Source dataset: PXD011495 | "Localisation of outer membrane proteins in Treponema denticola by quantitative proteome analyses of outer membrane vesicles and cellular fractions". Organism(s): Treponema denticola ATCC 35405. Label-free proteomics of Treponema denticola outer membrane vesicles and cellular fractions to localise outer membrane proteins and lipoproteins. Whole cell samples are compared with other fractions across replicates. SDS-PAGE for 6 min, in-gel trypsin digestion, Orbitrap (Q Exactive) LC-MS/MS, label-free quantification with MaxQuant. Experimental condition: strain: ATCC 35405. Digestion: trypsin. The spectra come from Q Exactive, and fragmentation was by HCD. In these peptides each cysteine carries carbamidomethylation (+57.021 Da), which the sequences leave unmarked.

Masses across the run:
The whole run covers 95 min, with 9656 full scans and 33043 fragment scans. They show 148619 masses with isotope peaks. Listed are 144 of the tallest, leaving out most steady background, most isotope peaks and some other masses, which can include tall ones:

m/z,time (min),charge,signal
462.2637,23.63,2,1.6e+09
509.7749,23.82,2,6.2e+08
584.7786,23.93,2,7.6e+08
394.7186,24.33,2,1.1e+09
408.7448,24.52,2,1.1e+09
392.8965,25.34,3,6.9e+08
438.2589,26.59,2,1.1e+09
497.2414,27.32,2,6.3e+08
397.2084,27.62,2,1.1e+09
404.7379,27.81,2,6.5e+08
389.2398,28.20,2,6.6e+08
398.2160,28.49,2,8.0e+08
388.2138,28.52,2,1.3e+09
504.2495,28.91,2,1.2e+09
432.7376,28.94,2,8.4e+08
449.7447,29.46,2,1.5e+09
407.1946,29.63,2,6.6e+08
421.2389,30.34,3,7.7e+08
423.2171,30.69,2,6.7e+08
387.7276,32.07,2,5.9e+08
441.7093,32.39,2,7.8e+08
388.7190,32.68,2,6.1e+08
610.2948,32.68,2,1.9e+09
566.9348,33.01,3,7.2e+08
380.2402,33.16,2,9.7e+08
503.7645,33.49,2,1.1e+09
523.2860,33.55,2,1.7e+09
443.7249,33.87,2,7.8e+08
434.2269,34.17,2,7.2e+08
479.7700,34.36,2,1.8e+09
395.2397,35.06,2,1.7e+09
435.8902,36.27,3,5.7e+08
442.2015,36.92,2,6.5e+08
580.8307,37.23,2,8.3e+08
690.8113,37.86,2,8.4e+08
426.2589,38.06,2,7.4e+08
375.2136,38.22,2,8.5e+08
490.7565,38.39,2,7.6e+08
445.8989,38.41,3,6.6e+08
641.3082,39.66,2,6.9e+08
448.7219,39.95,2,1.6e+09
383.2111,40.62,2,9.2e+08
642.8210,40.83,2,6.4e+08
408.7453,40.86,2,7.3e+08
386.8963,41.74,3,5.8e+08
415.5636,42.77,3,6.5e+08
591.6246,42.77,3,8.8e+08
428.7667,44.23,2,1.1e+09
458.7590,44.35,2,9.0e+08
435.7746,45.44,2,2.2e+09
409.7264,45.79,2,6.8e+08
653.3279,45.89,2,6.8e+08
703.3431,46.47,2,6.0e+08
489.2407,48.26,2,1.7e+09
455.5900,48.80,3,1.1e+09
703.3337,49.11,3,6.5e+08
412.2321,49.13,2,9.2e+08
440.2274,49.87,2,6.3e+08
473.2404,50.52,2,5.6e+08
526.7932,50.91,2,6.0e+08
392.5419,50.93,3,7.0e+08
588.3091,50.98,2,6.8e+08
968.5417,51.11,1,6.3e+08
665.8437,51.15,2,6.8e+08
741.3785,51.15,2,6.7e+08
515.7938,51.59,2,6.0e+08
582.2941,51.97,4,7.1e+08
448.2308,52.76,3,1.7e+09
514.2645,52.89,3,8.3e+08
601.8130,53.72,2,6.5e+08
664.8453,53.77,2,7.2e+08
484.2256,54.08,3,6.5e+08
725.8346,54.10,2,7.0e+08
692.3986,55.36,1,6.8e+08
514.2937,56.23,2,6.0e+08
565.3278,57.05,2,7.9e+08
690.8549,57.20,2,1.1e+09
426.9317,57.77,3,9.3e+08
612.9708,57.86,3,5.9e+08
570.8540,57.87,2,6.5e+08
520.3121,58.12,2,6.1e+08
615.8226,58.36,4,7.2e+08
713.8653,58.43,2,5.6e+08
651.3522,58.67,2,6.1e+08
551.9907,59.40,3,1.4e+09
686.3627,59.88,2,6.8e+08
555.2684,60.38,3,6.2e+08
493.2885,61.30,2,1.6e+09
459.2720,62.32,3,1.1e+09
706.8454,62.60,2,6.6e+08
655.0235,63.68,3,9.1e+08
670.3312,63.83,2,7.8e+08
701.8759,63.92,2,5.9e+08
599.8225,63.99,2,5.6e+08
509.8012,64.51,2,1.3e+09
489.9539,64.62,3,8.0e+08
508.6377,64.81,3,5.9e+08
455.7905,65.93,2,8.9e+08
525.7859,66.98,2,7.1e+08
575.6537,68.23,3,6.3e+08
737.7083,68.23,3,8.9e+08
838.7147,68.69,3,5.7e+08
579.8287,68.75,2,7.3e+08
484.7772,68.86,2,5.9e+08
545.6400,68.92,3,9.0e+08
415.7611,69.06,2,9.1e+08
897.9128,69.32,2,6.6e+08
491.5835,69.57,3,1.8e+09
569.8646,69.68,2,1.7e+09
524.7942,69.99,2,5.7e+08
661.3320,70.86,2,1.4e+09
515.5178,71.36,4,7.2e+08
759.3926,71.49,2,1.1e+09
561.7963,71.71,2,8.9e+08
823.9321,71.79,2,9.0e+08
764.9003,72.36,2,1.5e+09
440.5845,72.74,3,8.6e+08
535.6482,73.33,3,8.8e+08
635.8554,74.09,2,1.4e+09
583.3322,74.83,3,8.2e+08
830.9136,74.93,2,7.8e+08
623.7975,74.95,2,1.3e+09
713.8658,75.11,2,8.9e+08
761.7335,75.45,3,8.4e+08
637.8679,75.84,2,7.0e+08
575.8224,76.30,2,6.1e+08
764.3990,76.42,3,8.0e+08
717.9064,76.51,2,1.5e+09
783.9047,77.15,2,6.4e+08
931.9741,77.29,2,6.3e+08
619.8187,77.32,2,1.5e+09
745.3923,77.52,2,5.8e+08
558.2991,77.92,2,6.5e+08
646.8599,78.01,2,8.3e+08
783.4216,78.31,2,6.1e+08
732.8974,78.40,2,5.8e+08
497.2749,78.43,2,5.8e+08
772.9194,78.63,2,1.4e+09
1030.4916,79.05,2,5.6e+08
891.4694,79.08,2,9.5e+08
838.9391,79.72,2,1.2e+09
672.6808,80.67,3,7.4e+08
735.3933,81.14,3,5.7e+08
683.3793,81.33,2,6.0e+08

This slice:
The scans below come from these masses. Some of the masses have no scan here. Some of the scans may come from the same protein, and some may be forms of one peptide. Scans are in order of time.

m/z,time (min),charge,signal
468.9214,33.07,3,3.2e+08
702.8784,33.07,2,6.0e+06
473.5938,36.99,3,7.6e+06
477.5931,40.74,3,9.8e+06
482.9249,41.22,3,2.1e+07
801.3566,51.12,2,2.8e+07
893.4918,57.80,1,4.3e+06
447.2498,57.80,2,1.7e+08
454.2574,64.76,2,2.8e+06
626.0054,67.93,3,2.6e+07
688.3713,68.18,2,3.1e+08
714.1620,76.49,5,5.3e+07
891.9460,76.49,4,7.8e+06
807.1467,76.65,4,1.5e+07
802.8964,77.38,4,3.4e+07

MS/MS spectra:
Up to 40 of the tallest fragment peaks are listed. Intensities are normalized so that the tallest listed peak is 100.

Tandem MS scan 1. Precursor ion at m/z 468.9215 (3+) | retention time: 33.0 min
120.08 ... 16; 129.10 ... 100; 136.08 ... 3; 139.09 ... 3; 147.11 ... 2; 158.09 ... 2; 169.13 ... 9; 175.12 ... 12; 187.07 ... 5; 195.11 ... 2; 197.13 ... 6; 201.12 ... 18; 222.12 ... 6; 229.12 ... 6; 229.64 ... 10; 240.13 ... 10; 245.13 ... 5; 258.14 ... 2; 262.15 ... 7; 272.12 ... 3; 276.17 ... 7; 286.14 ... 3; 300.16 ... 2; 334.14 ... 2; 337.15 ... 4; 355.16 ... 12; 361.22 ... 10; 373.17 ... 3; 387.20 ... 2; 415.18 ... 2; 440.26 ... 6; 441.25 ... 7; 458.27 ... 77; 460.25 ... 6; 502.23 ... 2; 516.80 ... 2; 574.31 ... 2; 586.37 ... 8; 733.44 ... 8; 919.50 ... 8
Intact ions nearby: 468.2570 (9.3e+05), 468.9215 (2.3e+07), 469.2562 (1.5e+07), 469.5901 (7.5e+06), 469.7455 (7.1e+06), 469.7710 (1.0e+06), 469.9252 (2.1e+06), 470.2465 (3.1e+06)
Fragment ions: 175.12 [y1], 262.15 [y2], 361.22 [y3], 458.27 [y4], 229.64 [y4++], 586.37 [y5], 733.44 [y6], 919.50 [y8], 460.25 [y8++], 516.80 [y9++], 574.31 [y10++], 258.14 [b2], 373.17 [b3], 158.09 [y1-NH3], 245.13 [y2-NH3], 440.26 [y4-H2O], 441.25 [y4-NH3], 240.13 [b2-H2O], 355.16 [b3-H2O], 169.13 [int. PV-CO], 187.07 [int. GE], 197.13 [int. PV], 201.12 [int. DI-CO], 229.12 [int. DI], 276.17 [int. FK], 286.14 [int. DIG], 300.16 [int. IGE], 334.14 [int. GEF], 415.18 [int. DIGE], 120.08 [imm(F)]
Proposed peptides:
  EKDIGEFKPVSR: 99%

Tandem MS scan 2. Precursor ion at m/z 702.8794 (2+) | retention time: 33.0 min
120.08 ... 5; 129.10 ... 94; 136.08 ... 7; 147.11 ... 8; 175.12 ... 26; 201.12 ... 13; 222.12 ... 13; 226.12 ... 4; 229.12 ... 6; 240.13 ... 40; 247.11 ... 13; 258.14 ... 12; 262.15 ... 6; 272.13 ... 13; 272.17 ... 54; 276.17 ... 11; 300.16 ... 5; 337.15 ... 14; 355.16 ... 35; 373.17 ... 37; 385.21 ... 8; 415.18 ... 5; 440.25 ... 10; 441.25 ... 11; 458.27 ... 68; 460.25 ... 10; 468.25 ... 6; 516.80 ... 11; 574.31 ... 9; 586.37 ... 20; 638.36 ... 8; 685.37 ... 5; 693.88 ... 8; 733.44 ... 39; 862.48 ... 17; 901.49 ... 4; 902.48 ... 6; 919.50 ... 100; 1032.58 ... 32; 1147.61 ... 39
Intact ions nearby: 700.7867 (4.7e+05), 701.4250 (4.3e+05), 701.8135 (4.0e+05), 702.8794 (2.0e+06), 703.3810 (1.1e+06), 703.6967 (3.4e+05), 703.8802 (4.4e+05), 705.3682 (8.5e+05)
The same neutral mass as scan 1, in a different charge state and at about the same time. The peaks in common include scan 1's y2, y4, y5, y6, y8, y8++, y9++ and y10++.
Fragment ions: 175.12 [y1], 262.15 [y2], 458.27 [y4], 586.37 [y5], 733.44 [y6], 862.48 [y7], 919.50 [y8], 460.25 [y8++], 1032.58 [y9], 516.80 [y9++], 1147.61 [y10], 574.31 [y10++], 638.36 [y11++], 258.14 [b2], 373.17 [b3], 441.25 [y4-NH3], 901.49 [y8-H2O], 902.48 [y8-NH3], 240.13 [b2-H2O], 355.16 [b3-H2O], 468.25 [b4-H2O], 693.88 [parent-H2O++], 201.12 [int. DI-CO], 229.12 [int. DI], 276.17 [int. FK], 300.16 [int. IGE], 415.18 [int. DIGE], 120.08 [imm(F)]
Proposed peptides:
  EKDIGEFKPVSR: 99%

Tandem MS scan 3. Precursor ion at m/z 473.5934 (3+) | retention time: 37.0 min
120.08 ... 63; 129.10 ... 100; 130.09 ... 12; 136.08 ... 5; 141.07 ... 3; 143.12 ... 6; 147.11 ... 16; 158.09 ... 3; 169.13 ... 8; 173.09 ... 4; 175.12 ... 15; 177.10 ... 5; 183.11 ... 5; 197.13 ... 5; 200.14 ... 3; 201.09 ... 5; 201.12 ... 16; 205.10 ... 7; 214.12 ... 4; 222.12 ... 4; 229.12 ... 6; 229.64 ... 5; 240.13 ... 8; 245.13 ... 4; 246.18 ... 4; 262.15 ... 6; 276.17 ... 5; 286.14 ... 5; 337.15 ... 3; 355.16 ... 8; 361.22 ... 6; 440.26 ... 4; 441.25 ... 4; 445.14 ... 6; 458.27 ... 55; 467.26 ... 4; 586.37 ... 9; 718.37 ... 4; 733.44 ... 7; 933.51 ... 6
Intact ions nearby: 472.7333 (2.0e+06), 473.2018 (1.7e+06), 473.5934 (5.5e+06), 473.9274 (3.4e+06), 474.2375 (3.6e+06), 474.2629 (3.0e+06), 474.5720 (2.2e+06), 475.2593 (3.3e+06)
Relative to scan 2, the neutral mass is about 14.01 Da heavier. Recurring here: that scan's y1, y2, y4, y5 and y6. Shifted by that mass, divided by the ion's charge: that scan's y8 to 933.51, y8++ to 467.26.
Fragment ions: 175.12 [y1], 262.15 [y2], 361.22 [y3], 458.27 [y4], 229.64 [y4++], 586.37 [y5], 733.44 [y6], 933.51 [y8], 467.26 [y8++], 158.09 [y1-NH3], 245.13 [y2-NH3], 440.26 [y4-H2O], 441.25 [y4-NH3], 240.13 [b2-H2O], 355.16 [b3-H2O], 169.13 [int. PV-CO], 173.09 [int. GE[+14.0157]-CO], 197.13 [int. PV], 201.09 [int. GE[+14.0157]], 201.12 [int. DI-CO], 229.12 [int. DI], 276.17 [int. FK], 286.14 [int. DIG], 120.08 [imm(F)]
Proposed peptides:
  EKDIGE[+14.0157]FKPVSR: 85%
  another sequence or form: 15%

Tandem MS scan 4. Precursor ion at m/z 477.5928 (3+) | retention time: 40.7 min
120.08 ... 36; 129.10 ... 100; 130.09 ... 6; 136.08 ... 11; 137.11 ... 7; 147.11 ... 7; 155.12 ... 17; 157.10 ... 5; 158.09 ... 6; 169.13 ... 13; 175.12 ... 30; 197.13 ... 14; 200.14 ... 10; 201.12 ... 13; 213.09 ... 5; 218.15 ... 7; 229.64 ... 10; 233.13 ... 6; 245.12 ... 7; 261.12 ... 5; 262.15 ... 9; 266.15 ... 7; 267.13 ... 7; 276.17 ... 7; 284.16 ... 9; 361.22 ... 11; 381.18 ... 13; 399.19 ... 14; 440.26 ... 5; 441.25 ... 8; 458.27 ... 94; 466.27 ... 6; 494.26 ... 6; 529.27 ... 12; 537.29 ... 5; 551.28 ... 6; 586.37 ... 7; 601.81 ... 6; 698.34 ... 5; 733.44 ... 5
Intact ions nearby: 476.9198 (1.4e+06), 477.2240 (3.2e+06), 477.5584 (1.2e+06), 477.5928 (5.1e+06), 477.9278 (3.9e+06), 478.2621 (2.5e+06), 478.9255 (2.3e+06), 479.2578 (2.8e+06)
Compared with scan 2, this peptide measures about 26.01 Da heavier. Recurring here: scan 2's y1, y2, y4, y5 and y6. Shifted by that mass: scan 2's b2 to 284.16, b3 to 399.19.
Fragment ions: 175.12 [y1], 262.15 [y2], 361.22 [y3], 458.27 [y4], 229.64 [y4++], 586.37 [y5], 733.44 [y6], 284.16 [b2], 399.19 [b3], 698.34 [b6], 158.09 [y1-NH3], 245.12 [y2-NH3], 440.26 [y4-H2O], 441.25 [y4-NH3], 266.15 [b2-H2O], 267.13 [b2-NH3], 381.18 [b3-H2O], 494.26 [b4-H2O], 551.28 [b5-H2O], 169.13 [int. PV-CO], 197.13 [int. PV], 276.17 [int. FK], 120.08 [imm(F)]
Proposed peptides:
  [+26.0157]-EKDIGEFKPVSR: 90%

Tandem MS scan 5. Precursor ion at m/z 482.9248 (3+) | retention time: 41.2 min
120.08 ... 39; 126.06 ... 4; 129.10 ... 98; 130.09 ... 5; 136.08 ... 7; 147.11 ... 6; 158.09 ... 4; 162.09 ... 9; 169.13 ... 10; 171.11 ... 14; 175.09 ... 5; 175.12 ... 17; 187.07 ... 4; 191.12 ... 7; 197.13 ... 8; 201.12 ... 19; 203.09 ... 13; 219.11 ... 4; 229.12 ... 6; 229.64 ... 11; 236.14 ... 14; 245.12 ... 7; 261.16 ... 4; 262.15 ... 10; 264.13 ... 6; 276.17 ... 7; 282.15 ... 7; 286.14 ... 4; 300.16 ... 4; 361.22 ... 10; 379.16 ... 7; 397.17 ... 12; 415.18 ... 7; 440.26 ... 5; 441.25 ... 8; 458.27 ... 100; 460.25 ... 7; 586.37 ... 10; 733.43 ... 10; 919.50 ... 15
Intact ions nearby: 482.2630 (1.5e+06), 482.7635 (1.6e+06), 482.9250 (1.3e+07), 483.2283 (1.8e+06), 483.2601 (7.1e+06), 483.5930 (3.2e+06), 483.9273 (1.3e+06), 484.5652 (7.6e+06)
Compared with scan 2, the neutral mass is about 42.01 Da heavier. Shared peaks include scan 2's y1, y2, y4, y5, y6, y8 and y8++. Shifted by that mass: scan 2's b2 to 300.16, b3 to 415.18.
Fragment ions: 175.12 [y1], 262.15 [y2], 361.22 [y3], 458.27 [y4], 229.64 [y4++], 586.37 [y5], 733.43 [y6], 919.50 [y8], 460.25 [y8++], 300.16 [b2], 415.18 [b3], 158.09 [y1-NH3], 245.12 [y2-NH3], 440.26 [y4-H2O], 441.25 [y4-NH3], 282.15 [b2-H2O], 397.17 [b3-H2O], 169.13 [int. PV-CO], 171.11 [int. IG], 187.07 [int. GE], 197.13 [int. PV], 201.12 [int. DI-CO], 229.12 [int. DI], 276.17 [int. FK], 286.14 [int. DIG], 120.08 [imm(F)]
Proposed peptides:
  [+42.0106]-EKDIGEFKPVSR: 80%
  EK[+42.0106]DIGEFKPVSR: 5%
  another sequence or form: 15%
Too few site-determining ions to place the modification firmly.

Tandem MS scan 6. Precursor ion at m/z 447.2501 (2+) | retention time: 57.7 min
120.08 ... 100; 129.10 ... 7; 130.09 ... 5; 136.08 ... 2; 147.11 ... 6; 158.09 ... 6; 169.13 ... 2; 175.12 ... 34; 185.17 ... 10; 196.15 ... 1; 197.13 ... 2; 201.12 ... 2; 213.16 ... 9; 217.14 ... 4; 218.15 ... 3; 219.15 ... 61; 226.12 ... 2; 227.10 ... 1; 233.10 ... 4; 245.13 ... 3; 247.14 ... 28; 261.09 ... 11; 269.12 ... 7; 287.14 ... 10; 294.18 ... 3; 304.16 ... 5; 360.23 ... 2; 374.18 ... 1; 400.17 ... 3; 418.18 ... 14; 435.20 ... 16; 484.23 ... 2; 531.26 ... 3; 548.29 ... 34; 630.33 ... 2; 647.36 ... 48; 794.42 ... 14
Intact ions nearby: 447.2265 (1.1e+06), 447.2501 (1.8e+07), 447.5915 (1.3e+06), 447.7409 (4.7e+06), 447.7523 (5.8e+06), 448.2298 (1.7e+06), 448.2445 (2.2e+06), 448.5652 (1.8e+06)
Fragment ions: 175.12 [y1], 304.16 [y2], 435.20 [y3], 548.29 [y4], 647.36 [y5], 794.42 [y6], 247.14 [b2], 158.09 [y1-NH3], 287.14 [y2-NH3], 418.18 [y3-NH3], 531.26 [y4-NH3], 630.33 [y5-NH3], 219.15 [a2], 185.17 [int. VI-CO], 213.16 [int. VI], 217.14 [int. IM-CO], 233.10 [int. ME-CO], 245.13 [int. IM], 261.09 [int. ME], 360.23 [int. FVI], 374.18 [int. IME], 120.08 [imm(F)]
Proposed peptides:
  VFVIMER: 99%

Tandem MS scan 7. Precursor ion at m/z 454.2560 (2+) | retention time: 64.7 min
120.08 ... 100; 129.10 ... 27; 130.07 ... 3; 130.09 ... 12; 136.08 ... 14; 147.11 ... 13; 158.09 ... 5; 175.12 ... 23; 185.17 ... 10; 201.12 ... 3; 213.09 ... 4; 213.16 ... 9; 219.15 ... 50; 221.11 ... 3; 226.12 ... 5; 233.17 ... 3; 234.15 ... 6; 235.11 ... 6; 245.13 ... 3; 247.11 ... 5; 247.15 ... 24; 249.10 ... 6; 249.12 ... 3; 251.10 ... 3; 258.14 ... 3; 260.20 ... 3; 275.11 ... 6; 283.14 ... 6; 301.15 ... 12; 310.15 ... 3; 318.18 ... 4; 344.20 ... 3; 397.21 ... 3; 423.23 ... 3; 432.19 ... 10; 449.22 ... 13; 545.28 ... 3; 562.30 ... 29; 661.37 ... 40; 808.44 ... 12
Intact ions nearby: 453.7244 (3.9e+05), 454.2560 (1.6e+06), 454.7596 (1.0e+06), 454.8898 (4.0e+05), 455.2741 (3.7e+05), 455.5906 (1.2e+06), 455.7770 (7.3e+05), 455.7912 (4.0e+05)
Compared with scan 6, the neutral mass is about 14.01 Da heavier. The peaks in common include scan 6's b2 and y1. Shifted by that mass: that scan's y2 to 318.18, y3 to 449.22, y4 to 562.30, y5 to 661.37, y6 to 808.44.
Fragment ions: 175.12 [y1], 318.18 [y2], 449.22 [y3], 562.30 [y4], 661.37 [y5], 808.44 [y6], 247.15 [b2], 158.09 [y1-NH3], 301.15 [y2-NH3], 432.19 [y3-NH3], 545.28 [y4-NH3], 219.15 [a2], 185.17 [int. VI-CO], 213.16 [int. VI], 245.13 [int. IM], 247.11 [int. ME[+14.0157]-CO], 275.11 [int. ME[+14.0157]], 344.20 [int. VIM], 120.08 [imm(F)]
Proposed peptides:
  VFVIME[+14.0157]R: 90%

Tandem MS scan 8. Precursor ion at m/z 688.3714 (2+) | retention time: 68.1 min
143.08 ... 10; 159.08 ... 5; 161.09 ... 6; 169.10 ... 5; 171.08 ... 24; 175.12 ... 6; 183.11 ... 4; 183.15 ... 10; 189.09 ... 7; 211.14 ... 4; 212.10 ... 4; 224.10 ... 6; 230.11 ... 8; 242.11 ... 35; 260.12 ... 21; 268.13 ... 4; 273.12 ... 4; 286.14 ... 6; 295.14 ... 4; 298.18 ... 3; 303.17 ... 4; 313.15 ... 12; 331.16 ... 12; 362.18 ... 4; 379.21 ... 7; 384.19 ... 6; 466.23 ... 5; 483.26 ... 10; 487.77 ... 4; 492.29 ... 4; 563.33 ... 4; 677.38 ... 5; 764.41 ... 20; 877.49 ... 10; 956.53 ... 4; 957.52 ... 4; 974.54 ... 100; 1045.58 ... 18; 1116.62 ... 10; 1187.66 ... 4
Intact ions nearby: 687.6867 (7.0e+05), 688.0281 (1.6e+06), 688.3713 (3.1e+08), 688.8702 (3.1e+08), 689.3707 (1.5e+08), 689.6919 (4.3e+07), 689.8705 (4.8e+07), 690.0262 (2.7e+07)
Fragment ions: 175.12 [y1], 379.21 [y3], 492.29 [y4], 563.33 [y5], 677.38 [y6], 764.41 [y7], 877.49 [y8], 974.54 [y9], 487.77 [y9++], 1045.58 [y10], 1116.62 [y11], 1187.66 [y12], 189.09 [b2], 260.12 [b3], 331.16 [b4], 362.18 [y3-NH3], 956.53 [y9-H2O], 957.52 [y9-NH3], 171.08 [b2-H2O], 242.11 [b3-H2O], 313.15 [b4-H2O], 384.19 [b5-H2O], 161.09 [a2], 303.17 [a4], 143.08 [int. AA], 159.08 [int. SA], 169.10 [int. AP], 183.15 [int. PL-CO], 211.14 [int. PL], 212.10 [int. SAA-H2O], 230.11 [int. SAA], 273.12 [int. SNA], 298.18 [int. PLS], 483.26 [int. PLSNA]
Proposed peptides:
  TSAAAPLSNAIFGR: 99%

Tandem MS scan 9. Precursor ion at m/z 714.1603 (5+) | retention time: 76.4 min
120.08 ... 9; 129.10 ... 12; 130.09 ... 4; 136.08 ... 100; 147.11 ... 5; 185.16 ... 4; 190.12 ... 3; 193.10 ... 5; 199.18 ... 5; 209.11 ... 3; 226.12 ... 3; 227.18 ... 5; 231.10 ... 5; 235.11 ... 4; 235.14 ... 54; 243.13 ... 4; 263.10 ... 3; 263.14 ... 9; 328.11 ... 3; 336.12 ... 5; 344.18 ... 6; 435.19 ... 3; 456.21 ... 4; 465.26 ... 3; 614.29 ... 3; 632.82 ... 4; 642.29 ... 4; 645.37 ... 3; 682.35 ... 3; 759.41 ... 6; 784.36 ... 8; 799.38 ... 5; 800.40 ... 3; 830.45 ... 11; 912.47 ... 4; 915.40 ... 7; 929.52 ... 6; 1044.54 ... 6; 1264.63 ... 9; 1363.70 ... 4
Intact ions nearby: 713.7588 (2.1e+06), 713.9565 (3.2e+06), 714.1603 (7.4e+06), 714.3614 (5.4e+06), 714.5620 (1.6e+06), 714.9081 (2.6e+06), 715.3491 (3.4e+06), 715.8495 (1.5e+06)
Fragment ions: 147.11 [y1], 645.37 [y5], 759.41 [y6], 830.45 [y7], 929.52 [y8], 465.26 [y8++], 1044.54 [y9], 1264.63 [y11], 632.82 [y11++], 1363.70 [y12], 682.35 [y12++], 263.14 [b2], 129.10 [y1-H2O], 130.09 [y1-NH3], 235.14 [a2], 199.18 [int. LI-CO], 209.11 [int. HA], 227.18 [int. LI], 231.10 [int. TE], 235.11 [int. FD-CO], 243.13 [int. IE], 263.10 [int. FD], 328.11 [int. PDD], 336.12 [int. GYD], 344.18 [int. TEL], 435.19 [int. VGYD], 456.21 [int. PDDK], 120.08 [imm(F)], 136.08 [imm(Y)]
Proposed peptides:
  YVFDIEHAAMPDDKTELIIVGYDVANNRVEK via the M+2 peak: 90%

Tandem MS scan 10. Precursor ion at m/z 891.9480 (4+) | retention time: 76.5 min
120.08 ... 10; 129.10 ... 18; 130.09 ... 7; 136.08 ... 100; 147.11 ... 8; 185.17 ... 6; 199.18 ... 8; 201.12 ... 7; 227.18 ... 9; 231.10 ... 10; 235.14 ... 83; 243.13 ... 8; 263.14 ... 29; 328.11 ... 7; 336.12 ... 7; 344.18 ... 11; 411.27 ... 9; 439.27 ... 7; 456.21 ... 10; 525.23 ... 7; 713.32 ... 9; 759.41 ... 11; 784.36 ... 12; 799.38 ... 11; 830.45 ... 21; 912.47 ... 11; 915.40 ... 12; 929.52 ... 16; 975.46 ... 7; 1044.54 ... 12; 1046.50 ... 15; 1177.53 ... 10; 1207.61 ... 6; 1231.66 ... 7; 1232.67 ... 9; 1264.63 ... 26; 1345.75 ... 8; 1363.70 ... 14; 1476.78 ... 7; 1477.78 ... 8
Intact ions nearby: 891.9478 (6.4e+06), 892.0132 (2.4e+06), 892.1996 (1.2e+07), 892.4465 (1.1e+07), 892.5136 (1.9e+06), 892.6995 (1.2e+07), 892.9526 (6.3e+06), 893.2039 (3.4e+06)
Fragment ions: 147.11 [y1], 759.41 [y6], 830.45 [y7], 929.52 [y8], 1044.54 [y9], 1207.61 [y10], 1264.63 [y11], 1363.70 [y12], 1476.78 [y13], 263.14 [b2], 525.23 [b4], 975.46 [b8], 1046.50 [b9], 1177.53 [b10], 129.10 [y1-H2O], 130.09 [y1-NH3], 235.14 [a2], 199.18 [int. LI-CO], 227.18 [int. LI], 231.10 [int. TE], 243.13 [int. IE], 328.11 [int. PDD], 336.12 [int. GYD], 344.18 [int. TEL], 456.21 [int. PDDK], 120.08 [imm(F)], 136.08 [imm(Y)], 1477.78 [y13 isotope]
Proposed peptides:
  YVFDIEHAAMPDDKTELIIVGYDVANNRVEK: 90%

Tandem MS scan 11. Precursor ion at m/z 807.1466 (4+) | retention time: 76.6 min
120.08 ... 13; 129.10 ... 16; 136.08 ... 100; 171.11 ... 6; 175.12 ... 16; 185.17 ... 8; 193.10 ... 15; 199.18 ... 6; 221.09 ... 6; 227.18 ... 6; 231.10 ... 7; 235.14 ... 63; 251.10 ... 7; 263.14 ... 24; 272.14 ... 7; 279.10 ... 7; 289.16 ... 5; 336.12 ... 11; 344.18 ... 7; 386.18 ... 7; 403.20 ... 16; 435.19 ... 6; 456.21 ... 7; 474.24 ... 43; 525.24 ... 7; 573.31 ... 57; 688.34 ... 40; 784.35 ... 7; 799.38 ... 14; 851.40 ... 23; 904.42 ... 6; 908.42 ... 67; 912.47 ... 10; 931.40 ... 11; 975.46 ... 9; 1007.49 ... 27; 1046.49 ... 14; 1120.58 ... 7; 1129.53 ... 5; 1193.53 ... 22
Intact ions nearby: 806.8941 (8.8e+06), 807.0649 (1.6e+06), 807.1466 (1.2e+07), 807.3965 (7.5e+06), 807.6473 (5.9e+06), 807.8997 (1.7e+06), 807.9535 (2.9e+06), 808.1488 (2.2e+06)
Fragment ions: 175.12 [y1], 289.16 [y2], 403.20 [y3], 474.24 [y4], 573.31 [y5], 688.34 [y6], 851.40 [y7], 908.42 [y8], 1007.49 [y9], 1120.58 [y10], 263.14 [b2], 525.24 [b4], 904.42 [b7], 975.46 [b8], 1046.49 [b9], 1193.53 [b10], 272.14 [y2-NH3], 386.18 [y3-NH3], 1129.53 [b10-CH4SO], 931.40 [b16-NH3++], 235.14 [a2], 171.11 [int. VA], 193.10 [int. GY-CO], 199.18 [int. LI-CO], 221.09 [int. GY], 227.18 [int. LI], 231.10 [int. TE], 251.10 [int. YD-CO], 279.10 [int. YD], 336.12 [int. GYD], 344.18 [int. TEL], 435.19 [int. VGYD], 456.21 [int. PDDK], 120.08 [imm(F)], 136.08 [imm(Y)]
Proposed peptides:
  YVFDIEHAAM[+15.9949]PDDKTELIIVGYDVANNR via the M+1 peak: 99%

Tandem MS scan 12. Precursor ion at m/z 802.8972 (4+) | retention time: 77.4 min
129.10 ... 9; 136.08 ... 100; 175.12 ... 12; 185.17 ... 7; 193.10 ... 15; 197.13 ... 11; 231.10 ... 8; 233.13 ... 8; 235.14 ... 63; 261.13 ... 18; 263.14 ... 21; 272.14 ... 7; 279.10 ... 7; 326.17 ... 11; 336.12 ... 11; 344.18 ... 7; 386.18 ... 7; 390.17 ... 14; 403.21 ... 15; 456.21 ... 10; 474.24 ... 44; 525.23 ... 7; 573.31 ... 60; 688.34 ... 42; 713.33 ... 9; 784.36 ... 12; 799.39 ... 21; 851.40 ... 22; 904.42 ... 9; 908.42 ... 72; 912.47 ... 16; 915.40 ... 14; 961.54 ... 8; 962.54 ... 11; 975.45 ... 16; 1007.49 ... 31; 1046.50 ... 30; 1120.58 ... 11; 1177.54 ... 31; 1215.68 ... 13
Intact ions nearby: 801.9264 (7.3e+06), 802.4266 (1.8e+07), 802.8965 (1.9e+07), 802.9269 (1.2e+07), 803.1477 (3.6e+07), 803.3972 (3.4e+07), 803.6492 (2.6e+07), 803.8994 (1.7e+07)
Against scan 10, this peptide measures about 356.20 Da lighter. Shared peaks include scan 10's b2, b4, b8, b9 and b10. Moved by the same mass: scan 10's y6 to 403.21 (y3 here), y7 to 474.24 (y4 here), y8 to 573.31 (y5 here), y9 to 688.34 (y6 here), y10 to 851.40 (y7 here).
Fragment ions: 175.12 [y1], 403.21 [y3], 474.24 [y4], 573.31 [y5], 688.34 [y6], 851.40 [y7], 908.42 [y8], 1007.49 [y9], 1120.58 [y10], 263.14 [b2], 525.23 [b4], 904.42 [b7], 975.45 [b8], 1046.50 [b9], 1177.54 [b10], 272.14 [y2-NH3], 386.18 [y3-NH3], 235.14 [a2], 231.10 [int. TE], 279.10 [int. YD], 326.17 [int. TEL-H2O], 336.12 [int. GYD], 344.18 [int. TEL], 456.21 [int. PDDK], 136.08 [imm(Y)]
Proposed peptides:
  YVFDIEHAAMPDDKTELIIVGYDVANNR: 99%

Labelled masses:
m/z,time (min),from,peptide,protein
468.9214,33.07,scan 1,EKDIGEFKPVSR,prcA
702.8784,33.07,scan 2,EKDIGEFKPVSR,prcA
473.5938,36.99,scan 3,EKDIGE[+14.0157]FKPVSR,prcA
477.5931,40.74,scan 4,[+26.0157]-EKDIGEFKPVSR,prcA
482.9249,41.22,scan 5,[+42.0106]-EKDIGEFKPVSR (site uncertain),prcA
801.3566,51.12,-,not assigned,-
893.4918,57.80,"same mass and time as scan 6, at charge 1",VFVIMER,prcA
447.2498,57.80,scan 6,VFVIMER,prcA
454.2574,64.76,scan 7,VFVIME[+14.0157]R,prcA
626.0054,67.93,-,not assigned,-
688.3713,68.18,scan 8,TSAAAPLSNAIFGR,prcA
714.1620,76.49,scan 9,YVFDIEHAAMPDDKTELIIVGYDVANNRVEK via the M+2 peak,prcA
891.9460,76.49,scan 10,YVFDIEHAAMPDDKTELIIVGYDVANNRVEK,prcA
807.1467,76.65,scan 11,YVFDIEHAAM[+15.9949]PDDKTELIIVGYDVANNR via the M+1 peak,prcA
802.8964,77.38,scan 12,YVFDIEHAAMPDDKTELIIVGYDVANNR,prcA

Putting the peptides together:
- Scans 1, 2, 3, 4, 5, 6, 7, 8, 9, 10, 11 and 12: 5 peptides of Protease complex-associated polypeptide (prcA, F7ITJ4). These scans cover residues 228-258, 267-287 and 354-365 of its 639 residues.